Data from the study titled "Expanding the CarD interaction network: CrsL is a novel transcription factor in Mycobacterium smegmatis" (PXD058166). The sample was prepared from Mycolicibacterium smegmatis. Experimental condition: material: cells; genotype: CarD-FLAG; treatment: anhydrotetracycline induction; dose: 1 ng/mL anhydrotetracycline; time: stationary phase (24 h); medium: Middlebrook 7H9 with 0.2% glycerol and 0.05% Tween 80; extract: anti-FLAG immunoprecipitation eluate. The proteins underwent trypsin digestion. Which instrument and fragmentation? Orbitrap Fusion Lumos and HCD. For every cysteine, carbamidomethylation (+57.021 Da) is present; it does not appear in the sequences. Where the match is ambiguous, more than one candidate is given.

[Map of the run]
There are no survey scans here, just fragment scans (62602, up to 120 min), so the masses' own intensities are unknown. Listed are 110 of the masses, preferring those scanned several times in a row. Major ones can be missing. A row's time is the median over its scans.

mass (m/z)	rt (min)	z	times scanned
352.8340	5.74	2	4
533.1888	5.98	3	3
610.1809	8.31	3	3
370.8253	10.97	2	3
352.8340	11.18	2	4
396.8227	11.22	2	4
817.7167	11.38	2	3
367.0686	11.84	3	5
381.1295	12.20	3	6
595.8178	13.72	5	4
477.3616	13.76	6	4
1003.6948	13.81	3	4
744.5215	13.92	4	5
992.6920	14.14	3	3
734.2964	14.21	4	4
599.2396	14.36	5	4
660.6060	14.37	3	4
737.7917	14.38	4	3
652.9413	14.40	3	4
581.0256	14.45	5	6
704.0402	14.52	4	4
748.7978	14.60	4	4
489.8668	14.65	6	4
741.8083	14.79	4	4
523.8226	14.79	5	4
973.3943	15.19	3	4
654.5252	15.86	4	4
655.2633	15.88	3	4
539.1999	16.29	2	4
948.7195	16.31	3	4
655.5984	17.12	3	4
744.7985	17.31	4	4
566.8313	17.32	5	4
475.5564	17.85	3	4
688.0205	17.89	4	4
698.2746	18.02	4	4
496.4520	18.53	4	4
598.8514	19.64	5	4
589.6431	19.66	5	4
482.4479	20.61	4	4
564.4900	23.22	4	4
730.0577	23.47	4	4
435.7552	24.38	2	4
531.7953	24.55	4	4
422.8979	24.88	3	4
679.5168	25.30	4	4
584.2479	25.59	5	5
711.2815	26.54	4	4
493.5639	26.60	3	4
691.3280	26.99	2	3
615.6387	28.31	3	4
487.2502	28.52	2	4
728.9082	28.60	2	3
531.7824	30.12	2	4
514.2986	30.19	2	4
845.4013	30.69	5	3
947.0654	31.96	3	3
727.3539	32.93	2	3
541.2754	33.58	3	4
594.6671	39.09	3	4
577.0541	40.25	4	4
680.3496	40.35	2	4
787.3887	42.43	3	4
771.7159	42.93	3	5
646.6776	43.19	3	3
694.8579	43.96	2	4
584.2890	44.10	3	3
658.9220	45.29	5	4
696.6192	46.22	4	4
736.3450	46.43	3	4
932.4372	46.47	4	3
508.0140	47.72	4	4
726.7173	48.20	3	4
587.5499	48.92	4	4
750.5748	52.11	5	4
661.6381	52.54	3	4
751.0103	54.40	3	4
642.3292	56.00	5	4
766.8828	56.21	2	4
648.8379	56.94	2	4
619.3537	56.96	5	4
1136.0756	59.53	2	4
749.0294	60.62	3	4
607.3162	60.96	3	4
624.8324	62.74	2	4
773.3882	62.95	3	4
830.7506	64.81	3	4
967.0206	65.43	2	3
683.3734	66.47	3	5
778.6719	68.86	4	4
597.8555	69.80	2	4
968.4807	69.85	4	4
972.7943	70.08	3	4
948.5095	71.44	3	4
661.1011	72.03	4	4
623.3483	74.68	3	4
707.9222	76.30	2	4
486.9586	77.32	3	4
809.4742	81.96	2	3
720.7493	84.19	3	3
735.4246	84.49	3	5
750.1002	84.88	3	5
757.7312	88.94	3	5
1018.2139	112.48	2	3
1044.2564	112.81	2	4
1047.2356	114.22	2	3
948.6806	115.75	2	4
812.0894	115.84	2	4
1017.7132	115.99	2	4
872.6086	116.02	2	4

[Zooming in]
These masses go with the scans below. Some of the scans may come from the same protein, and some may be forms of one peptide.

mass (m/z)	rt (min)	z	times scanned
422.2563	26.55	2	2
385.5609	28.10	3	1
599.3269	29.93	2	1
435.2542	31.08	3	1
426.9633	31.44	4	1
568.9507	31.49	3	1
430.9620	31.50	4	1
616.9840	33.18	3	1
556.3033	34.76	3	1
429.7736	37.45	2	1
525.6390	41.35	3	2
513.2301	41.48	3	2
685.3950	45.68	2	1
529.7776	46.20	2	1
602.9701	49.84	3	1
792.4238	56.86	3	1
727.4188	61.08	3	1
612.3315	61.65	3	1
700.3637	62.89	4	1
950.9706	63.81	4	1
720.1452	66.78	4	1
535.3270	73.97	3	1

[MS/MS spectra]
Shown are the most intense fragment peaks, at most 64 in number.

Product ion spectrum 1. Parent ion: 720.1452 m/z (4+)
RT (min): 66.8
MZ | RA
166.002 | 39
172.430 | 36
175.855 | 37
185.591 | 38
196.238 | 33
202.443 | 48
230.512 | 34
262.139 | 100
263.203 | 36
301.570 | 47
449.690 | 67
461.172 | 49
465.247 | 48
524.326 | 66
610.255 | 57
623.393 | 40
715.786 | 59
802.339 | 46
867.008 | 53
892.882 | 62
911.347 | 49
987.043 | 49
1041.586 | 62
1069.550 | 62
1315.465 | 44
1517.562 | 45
Fragment annotation:
524.326: y_4
623.393: y_5 +V
1041.586: y_18++
465.247: b_4
1069.550: b_19-H2O++
Rank 1: HVEVPYAATIIDRIEVFDSVVVIHR (60%)
From: Rmt2 (rmt2, Q2YHI2), if the peptide is right

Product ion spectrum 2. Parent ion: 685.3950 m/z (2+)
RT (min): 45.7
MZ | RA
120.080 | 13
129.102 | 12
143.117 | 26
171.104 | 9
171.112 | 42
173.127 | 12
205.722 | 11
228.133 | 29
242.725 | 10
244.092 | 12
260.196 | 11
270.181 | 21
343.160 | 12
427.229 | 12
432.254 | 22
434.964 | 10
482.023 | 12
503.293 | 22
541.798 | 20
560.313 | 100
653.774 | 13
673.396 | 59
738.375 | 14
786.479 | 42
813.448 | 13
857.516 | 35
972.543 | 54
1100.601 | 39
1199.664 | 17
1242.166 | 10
Fragment annotation:
432.254: y_4
503.293: y_5 +A
560.313: y_6 +G
673.396: y_7 +L
786.479: y_8 +L
857.516: y_9 +A
972.543: y_10 +D
1100.601: y_11 +Q
1199.664: y_12 +V
171.112: b_2 +AV
270.181: b_3 +V
541.798: y_11-H2O++
143.117: a_2
228.133: VQ internal
244.092: QD internal
343.160: VQD internal
Rank 1: AVVQDALLGAGLSR (99%)
From: Lhr helicase/ probable uracil glycosylase (lhr, A0QT91)

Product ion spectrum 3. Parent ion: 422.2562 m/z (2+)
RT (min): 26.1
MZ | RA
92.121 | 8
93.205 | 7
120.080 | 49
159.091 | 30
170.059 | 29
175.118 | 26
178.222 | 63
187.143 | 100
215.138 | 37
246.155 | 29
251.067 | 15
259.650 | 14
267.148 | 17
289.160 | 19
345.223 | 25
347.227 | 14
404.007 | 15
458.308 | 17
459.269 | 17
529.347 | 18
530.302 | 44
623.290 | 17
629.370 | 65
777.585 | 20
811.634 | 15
Fragment annotation:
175.118: y_1 +R
289.160: y_3 +GG
459.269: y_5 +GI
530.302: y_6 +A
629.370: y_7 +V
215.138: b_2 +TL
187.143: a_2
Rank 1: TLVAGIGGR (99%)
From: RNA-binding protein KhpA (khpA, I7FJ98)

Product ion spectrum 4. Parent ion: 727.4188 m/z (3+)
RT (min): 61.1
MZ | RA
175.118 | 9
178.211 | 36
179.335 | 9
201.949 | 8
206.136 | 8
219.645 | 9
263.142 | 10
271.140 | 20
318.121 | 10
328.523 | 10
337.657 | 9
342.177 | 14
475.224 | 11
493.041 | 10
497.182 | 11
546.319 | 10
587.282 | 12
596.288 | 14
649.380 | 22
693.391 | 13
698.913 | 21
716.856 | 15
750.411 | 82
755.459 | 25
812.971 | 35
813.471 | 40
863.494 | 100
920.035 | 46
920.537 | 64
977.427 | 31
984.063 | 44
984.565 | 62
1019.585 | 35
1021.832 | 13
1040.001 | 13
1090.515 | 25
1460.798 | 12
Fragment annotation:
175.118: y_1 +R
813.471: y_7
649.380: y_12++
698.913: y_13++ +V
755.459: y_14++ +L
812.971: y_15++ +D
863.494: y_16++ +T
920.035: y_17++ +L
984.063: y_19++ +GA
1019.585: y_20++ +A
271.140: b_4
342.177: b_5 +A
920.537: y_17++ iso1
984.565: y_19++ iso1
Rank 1: AAAGALTDLVSAGRIPSLLVER (99%)
From: Lhr helicase/ probable uracil glycosylase (lhr, A0QT91)
Another precursor seems to contribute: IGEYYHDVLTQLGFNATLK (3+), giving y_5 546.319, y_6 693.391, y_7 750.411, b_8 977.427, b_9 1090.515

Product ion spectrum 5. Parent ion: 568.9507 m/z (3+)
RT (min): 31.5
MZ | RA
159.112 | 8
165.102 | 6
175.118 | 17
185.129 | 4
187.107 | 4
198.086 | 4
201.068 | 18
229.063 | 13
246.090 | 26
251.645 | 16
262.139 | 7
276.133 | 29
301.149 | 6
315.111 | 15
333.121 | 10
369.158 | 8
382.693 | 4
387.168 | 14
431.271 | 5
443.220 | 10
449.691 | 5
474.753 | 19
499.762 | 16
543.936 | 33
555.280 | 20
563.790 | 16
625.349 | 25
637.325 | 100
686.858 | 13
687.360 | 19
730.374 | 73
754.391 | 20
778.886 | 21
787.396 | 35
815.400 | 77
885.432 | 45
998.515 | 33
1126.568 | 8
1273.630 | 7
Fragment annotation:
175.118: y_1 +R
431.271: y_3 +QK
625.349: y_5 +GH
754.391: y_6 +E
885.432: y_7 +M
443.220: y_7++
998.515: y_8 +I
499.762: y_8++
1126.568: y_9 +Q
563.790: y_9++
1273.630: y_10 +F
637.325: y_10++
686.858: y_11++ +V
730.374: y_12++ +S
787.396: y_13++ +N
246.090: b_2 +MN
333.121: b_3 +S
555.280: y_9-NH3++
778.886: y_13-NH3++
229.063: b_2-NH3
315.111: b_3-H2O
159.112: SV-CO internal
187.107: SV internal
276.133: FQ internal
301.149: NSV internal
687.360: y_11++ iso1
Rank 1: MNSVFQIMEGHQKR (99%)
From: Rmt2 (rmt2, Q2YHI2)

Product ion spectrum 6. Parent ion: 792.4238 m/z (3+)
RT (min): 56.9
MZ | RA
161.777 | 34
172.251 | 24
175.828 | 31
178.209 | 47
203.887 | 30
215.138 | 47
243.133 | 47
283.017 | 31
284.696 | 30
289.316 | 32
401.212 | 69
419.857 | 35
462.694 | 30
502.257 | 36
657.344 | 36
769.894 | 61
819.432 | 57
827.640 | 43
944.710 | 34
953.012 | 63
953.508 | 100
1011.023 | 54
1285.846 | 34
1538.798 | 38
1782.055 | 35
Fragment annotation:
401.212: y_3 +PER
502.257: y_4 +T
1538.798: y_14
769.894: y_14++
819.432: y_15++ +V
953.012: y_18++ +PAV
243.133: b_2 +EL
215.138: a_2
953.508: y_18++ iso1
Rank 1: ELLDPAVVASTSAQLQHLTPER (90%)
From: Lhr helicase/ probable uracil glycosylase (lhr, A0QT91)

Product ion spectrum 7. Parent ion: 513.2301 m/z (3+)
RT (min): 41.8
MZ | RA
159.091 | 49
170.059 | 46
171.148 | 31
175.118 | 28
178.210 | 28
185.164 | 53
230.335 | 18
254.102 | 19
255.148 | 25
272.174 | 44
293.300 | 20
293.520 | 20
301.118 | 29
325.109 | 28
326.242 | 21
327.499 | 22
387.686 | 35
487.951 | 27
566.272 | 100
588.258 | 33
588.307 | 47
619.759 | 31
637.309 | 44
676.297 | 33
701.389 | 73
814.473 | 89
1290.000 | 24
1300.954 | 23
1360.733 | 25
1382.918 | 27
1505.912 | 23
Fragment annotation:
175.118: y_1 +R
566.272: y_4 +PYM
637.309: y_5 +A
387.686: y_6++ +H
619.759: y_10++
676.297: y_11++ +L
272.174: a_2
159.091: imm(W)
Rank 1: WLM[Oxidation]DAMHAPYMR (55%) / WLMDAM[Oxidation]HAPYMR (45%)
From: Rmt2 (rmt2, Q2YHI2)

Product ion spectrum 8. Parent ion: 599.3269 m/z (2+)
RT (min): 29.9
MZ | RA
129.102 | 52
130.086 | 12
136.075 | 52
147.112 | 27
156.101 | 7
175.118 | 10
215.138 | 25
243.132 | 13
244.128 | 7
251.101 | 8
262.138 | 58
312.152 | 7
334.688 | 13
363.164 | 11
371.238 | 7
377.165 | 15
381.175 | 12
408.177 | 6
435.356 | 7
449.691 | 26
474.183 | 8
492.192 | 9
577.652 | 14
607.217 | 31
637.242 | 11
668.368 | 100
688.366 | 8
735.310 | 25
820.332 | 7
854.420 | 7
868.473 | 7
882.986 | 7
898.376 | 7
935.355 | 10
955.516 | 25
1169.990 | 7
Fragment annotation:
175.118: y_1 +R
371.238: y_3 +PV
668.368: y_6 +PAE
334.688: y_6++
955.516: y_9 +SSL
243.132: b_2 +EI
312.152: b_3-H2O
215.138: a_2
Rank 1: EISSLPAEPVR (90%)
From: Isochorismatase hydrolase (MSMEG_4976, A0R239)

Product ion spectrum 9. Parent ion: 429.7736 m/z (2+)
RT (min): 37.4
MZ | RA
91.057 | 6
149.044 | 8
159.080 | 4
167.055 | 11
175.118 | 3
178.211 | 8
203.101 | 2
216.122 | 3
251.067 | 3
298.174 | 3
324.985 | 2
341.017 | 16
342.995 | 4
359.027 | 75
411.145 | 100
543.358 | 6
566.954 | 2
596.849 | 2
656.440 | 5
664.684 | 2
Fragment annotation:
175.118: y_1 +R
543.358: y_5
656.440: y_6 +L
203.101: b_2 +TT
298.174: b_3-H2O
Rank 1: TTLLALAR (90%)
From: Serine O-acetyltransferase (MSMEI_5786, I7GFW7)

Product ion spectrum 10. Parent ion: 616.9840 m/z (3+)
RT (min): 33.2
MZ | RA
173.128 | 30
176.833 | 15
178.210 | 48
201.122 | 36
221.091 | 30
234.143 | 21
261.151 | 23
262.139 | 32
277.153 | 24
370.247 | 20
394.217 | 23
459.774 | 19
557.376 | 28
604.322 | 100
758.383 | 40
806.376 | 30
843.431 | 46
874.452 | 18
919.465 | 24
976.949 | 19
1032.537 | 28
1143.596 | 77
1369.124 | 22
Fragment annotation:
557.376: y_5
394.217: y_7++ +DD
874.452: y_8 +S
1143.596: y_11 +PTA
758.383: y_14++ +DEK
843.431: y_16++ +GI
221.091: b_2 +YG
370.247: y_3-NH3
Rank 1: YGIDEKPTASDDGIIVR (90%)
From: Lhr helicase/ probable uracil glycosylase (lhr, A0QT91)

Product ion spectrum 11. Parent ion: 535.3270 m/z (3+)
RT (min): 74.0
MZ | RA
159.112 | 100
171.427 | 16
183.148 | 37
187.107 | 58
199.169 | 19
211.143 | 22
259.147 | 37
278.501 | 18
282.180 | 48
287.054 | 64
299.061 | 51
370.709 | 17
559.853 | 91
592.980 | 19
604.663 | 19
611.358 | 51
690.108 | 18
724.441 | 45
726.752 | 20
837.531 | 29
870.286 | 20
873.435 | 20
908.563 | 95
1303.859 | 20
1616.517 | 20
Fragment annotation:
611.358: y_5
724.441: y_6 +L
837.531: y_7 +I
908.563: y_8 +A
559.853: y_10++ +PI
187.107: b_2 +SV
282.180: b_3-H2O
159.112: a_2
183.148: PI-CO internal
211.143: PI internal
Rank 1: SVLWPIAILSVIHR (90%)
From: Alpha-(1->3)-arabinofuranosyltransferase (aftC, A0QW28)

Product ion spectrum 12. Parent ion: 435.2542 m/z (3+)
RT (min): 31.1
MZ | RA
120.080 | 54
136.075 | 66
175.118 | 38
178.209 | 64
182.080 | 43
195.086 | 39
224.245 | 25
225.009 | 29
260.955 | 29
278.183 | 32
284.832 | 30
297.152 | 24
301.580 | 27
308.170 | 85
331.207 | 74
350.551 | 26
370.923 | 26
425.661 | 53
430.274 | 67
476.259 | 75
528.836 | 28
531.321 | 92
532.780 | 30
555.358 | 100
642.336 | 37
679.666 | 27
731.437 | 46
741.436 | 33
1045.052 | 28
Fragment annotation:
175.118: y_1 +R
331.207: y_3 +GV
430.274: y_4 +V
531.321: y_5 +T
731.437: y_7 +SI
195.086: b_2 +HG
308.170: b_3 +L
476.259: b_5 +PA
642.336: b_7-H2O
Rank 1: HGLPAPSITVGVR (99%)
From: Lhr helicase/ probable uracil glycosylase (lhr, A0QT91)

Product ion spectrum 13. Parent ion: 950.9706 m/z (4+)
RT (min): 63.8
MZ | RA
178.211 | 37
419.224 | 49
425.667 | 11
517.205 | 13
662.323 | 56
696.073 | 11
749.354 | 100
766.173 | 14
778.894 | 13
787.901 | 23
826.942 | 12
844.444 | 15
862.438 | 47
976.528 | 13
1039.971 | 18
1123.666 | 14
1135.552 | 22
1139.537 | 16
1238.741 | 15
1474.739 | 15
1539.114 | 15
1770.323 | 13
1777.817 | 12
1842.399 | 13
Fragment annotation: none made
Rank 1: no confident match

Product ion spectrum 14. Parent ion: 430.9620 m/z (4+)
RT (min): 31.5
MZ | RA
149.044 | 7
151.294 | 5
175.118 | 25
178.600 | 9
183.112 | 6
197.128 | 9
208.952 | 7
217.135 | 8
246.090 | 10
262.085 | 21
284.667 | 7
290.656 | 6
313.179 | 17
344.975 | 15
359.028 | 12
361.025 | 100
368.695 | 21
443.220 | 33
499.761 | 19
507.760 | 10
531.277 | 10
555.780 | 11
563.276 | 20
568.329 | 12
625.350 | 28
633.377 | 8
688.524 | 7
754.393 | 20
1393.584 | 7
Compared with scan 5, this peptide measures about 15.99 Da heavier. The peaks in common include scan 5's y_1, y_5, y_6, y_7++ and y_8++. Moved by the same mass: scan 5's b_2 to 262.085.
Fragment annotation:
175.118: y_1 +R
568.329: y_4 +HQK
284.667: y_4++
625.350: y_5 +G
313.179: y_5++
754.393: y_6 +E
443.220: y_7++ +M
499.761: y_8++ +I
262.085: b_2 +M[Oxidation]N
368.695: y_6-H2O++
Rank 1: M[Oxidation]NSVFQIMEGHQKR (98%)
From: Rmt2 (rmt2, Q2YHI2)

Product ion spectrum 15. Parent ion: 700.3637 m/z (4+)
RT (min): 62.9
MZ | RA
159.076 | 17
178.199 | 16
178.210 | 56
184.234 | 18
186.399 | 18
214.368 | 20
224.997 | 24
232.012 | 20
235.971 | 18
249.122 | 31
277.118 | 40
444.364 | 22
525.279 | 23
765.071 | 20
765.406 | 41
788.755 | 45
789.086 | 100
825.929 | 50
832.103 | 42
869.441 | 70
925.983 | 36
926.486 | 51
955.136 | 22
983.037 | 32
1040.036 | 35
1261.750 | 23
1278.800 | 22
Fragment annotation:
825.929: y_14++
869.441: y_15++ +S
925.983: y_16++ +L
1040.036: y_18++ +DL
765.071: y_20+++ +TL
788.755: y_21+++ +A
159.076: b_2 +SA
765.406: y_20+++ iso1
789.086: y_21+++ iso1
926.486: y_16++ iso1
Rank 1: SAFEATLDLLSGKYPSTEFAELRPR (90%)
From: Lhr helicase/ probable uracil glycosylase (lhr, A0QT91)

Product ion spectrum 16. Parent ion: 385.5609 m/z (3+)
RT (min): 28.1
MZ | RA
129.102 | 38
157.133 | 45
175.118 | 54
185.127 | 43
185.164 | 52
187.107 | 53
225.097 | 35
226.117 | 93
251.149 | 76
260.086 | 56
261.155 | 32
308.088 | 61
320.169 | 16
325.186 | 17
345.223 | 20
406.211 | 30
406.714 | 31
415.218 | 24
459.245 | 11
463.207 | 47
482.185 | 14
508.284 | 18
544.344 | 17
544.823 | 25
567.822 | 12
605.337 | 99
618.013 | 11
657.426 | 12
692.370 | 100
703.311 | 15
Fragment annotation:
175.118: y_1 +R
345.223: y_3 +GL
508.284: y_4 +Y
605.337: y_5 +P
692.370: y_6 +S
415.218: y_7++ +H
406.211: y_7-H2O++
185.164: a_2
406.714: y_7-H2O++ iso1
Rank 1: VILHSPYGLR (99%)
From: Lhr helicase/ probable uracil glycosylase (lhr, A0QT91)

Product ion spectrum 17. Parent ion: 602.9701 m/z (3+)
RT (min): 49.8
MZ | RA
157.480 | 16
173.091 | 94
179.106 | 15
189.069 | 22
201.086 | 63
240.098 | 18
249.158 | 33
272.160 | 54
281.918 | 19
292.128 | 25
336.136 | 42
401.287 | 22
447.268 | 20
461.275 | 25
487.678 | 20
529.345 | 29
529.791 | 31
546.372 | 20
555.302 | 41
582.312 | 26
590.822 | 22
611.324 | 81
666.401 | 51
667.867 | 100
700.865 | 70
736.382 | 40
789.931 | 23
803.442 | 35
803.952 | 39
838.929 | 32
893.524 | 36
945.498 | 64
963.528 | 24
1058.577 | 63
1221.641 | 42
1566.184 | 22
Fragment annotation:
401.287: y_3 +LLR
529.345: y_4 +Q
666.401: y_5 +H
893.524: y_7 +NL
447.268: y_7++
555.302: y_9++ +TD
590.822: y_10++ +A
700.865: y_12++ +GY
736.382: y_13++ +A
189.069: b_2 +MG
336.136: b_3 +F
582.312: y_10-NH3++
292.128: AGY internal
Rank 1: MGFAGYATDNLHQLLR (99%)
From: Lhr helicase/ probable uracil glycosylase (lhr, A0QT91)

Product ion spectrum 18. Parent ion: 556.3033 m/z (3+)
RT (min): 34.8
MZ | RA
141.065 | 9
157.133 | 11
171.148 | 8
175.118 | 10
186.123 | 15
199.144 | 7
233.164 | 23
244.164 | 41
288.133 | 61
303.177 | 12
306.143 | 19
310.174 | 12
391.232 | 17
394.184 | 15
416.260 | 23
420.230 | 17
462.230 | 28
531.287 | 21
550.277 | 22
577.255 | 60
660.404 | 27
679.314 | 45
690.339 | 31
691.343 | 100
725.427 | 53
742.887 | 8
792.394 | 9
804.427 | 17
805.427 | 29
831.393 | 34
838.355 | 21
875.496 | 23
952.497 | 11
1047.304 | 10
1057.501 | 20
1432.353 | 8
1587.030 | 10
Fragment annotation:
244.164: y_2 +PK
391.232: y_3 +F
660.404: y_6 +GVL
875.496: y_8 +SQ
394.184: b_4
550.277: b_6 +VG
679.314: b_7 +E
792.394: b_8 +I
Rank 1: AGHQVGEISQGVLFPK (90%)
From: Lhr helicase/ probable uracil glycosylase (lhr, A0QT91)

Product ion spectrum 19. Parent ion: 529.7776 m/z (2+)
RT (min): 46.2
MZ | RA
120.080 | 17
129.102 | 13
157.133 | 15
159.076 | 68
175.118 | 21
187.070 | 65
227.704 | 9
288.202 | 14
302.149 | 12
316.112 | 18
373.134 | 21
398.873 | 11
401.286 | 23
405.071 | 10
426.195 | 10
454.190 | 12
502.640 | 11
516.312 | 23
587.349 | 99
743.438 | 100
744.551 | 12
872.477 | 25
Fragment annotation:
175.118: y_1 +R
288.202: y_2 +L
401.286: y_3 +L
516.312: y_4 +D
587.349: y_5 +A
743.438: y_7 +GV
872.477: y_8 +E
187.070: b_2 +DA
316.112: b_3 +E
373.134: b_4 +G
454.190: b_5-H2O
159.076: a_2
Rank 1: DAEGVADLLR (99%)
From: Lhr helicase/ probable uracil glycosylase (lhr, A0QT91)

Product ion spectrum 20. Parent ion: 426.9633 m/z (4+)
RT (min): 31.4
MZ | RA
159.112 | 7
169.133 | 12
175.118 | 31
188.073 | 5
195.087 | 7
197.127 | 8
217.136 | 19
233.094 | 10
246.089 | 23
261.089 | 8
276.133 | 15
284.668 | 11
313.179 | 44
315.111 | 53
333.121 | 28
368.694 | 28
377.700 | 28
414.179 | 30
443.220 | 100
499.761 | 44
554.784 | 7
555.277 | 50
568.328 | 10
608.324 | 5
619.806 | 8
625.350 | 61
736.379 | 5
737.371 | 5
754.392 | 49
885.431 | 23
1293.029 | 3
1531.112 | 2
The same neutral mass as scan 5, in a different charge state and at about the same time. Recurring here: scan 5's b_2, b_3, y_1, y_5, y_6, y_7, y_7++ and y_8++.
Fragment annotation:
175.118: y_1 +R
568.328: y_4 +HQK
284.668: y_4++
625.350: y_5 +G
313.179: y_5++
754.392: y_6 +E
377.700: y_6++
885.431: y_7 +M
443.220: y_7++
499.761: y_8++ +I
246.089: b_2 +MN
333.121: b_3 +S
608.324: y_5-NH3
736.379: y_6-H2O
737.371: y_6-NH3
368.694: y_6-H2O++
554.784: y_9-H2O++
555.277: y_9-NH3++
315.111: b_3-H2O
414.179: b_4-H2O
195.087: GH internal
233.094: ME-CO internal
261.089: ME internal
276.133: FQ internal
Rank 1: MNSVFQIMEGHQKR (99%)
From: Rmt2 (rmt2, Q2YHI2)

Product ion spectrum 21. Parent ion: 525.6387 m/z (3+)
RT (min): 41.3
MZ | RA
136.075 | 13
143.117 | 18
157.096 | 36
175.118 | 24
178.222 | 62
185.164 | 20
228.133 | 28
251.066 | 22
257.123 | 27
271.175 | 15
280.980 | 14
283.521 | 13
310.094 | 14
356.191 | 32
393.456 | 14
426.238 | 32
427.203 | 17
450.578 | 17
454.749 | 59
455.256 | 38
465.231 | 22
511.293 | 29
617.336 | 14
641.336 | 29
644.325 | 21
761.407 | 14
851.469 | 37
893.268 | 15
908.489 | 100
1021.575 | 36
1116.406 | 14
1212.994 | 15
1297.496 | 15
Fragment annotation:
175.118: y_1 +R
427.203: y_3 +HD
641.336: y_5 +TL
851.469: y_7 +PI
426.238: y_7++
908.489: y_8 +G
454.749: y_8++
1021.575: y_9 +I
511.293: y_9++
157.096: b_2 +VG
228.133: b_3 +A
356.191: b_5 +GA
455.256: b_6 +V
257.123: GAGA internal
Rank 1: VGAGAVVIGPITLHDR (99%)
From: Serine O-acetyltransferase (MSMEI_5786, I7GFW7)

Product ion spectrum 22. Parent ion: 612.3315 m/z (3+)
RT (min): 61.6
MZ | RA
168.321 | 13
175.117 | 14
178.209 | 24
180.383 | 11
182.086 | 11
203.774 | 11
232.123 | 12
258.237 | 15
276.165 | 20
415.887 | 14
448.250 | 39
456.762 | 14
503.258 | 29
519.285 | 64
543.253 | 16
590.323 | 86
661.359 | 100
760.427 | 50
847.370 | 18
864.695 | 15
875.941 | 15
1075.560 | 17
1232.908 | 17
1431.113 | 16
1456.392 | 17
Fragment annotation:
175.117: y_1 +R
276.165: y_2 +T
448.250: y_4 +TA
519.285: y_5 +A
590.323: y_6 +A
661.359: y_7 +A
760.427: y_8 +V
503.258: b_5
1075.560: b_11
543.253: b_6-NH3
Rank 1: GAFNLGFAPTVVAAATATR (90%)
From: Isochorismatase hydrolase (MSMEG_4976, A0R239)

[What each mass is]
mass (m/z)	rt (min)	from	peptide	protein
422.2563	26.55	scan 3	TLVAGIGGR	khpA
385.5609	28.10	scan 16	VILHSPYGLR	lhr
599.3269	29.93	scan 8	EISSLPAEPVR	Isochorismatase hydrolase (A0R239)
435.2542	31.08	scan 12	HGLPAPSITVGVR	lhr
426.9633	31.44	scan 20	MNSVFQIMEGHQKR	rmt2
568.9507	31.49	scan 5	MNSVFQIMEGHQKR	rmt2
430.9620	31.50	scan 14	M[Oxidation]NSVFQIMEGHQKR	rmt2
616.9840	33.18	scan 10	YGIDEKPTASDDGIIVR	lhr
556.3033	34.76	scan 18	AGHQVGEISQGVLFPK	lhr
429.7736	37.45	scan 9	TTLLALAR	Serine O-acetyltransferase (I7GFW7)
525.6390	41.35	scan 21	VGAGAVVIGPITLHDR	Serine O-acetyltransferase (I7GFW7)
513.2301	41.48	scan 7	WLM[Oxidation]DAMHAPYMR (site uncertain)	rmt2
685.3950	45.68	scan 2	AVVQDALLGAGLSR	lhr
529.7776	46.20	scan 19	DAEGVADLLR	lhr
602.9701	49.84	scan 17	MGFAGYATDNLHQLLR	lhr
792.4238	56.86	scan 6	ELLDPAVVASTSAQLQHLTPER	lhr
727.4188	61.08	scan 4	AAAGALTDLVSAGRIPSLLVER	lhr
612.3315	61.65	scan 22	GAFNLGFAPTVVAAATATR	Isochorismatase hydrolase (A0R239)
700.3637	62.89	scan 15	SAFEATLDLLSGKYPSTEFAELRPR	lhr
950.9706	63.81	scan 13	unknown	-
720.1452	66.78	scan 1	HVEVPYAATIIDRIEVFDSVVVIHR (uncertain)	rmt2, if the peptide is right
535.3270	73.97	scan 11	SVLWPIAILSVIHR	aftC

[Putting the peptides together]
- Scans 2, 4, 6, 10, 12, 15, 16, 17, 18 and 19: 10 peptides of Lhr helicase/ probable uracil glycosylase (lhr, A0QT91). These scans cover residues 110-122, 395-410, 477-501, 634-649, 678-687, 704-720, 891-912, 916-925, 1449-1470 and 1486-1499 of its 1507 residues.
- Scans 5, 7, 14 and 20: 2 peptides of Rmt2 (rmt2, Q2YHI2). These scans cover residues 237-262 of its 302 residues. Scan 1 may belong here too.
- Scans 8 and 22: 2 peptides of Isochorismatase hydrolase (MSMEG_4976, A0R239). These scans cover residues 8-18 and 141-159 of its 198 residues.
- Scans 9 and 21: 2 peptides of Serine O-acetyltransferase (MSMEI_5786, I7GFW7). These scans cover residues 29-36 and 173-188 of its 225 residues.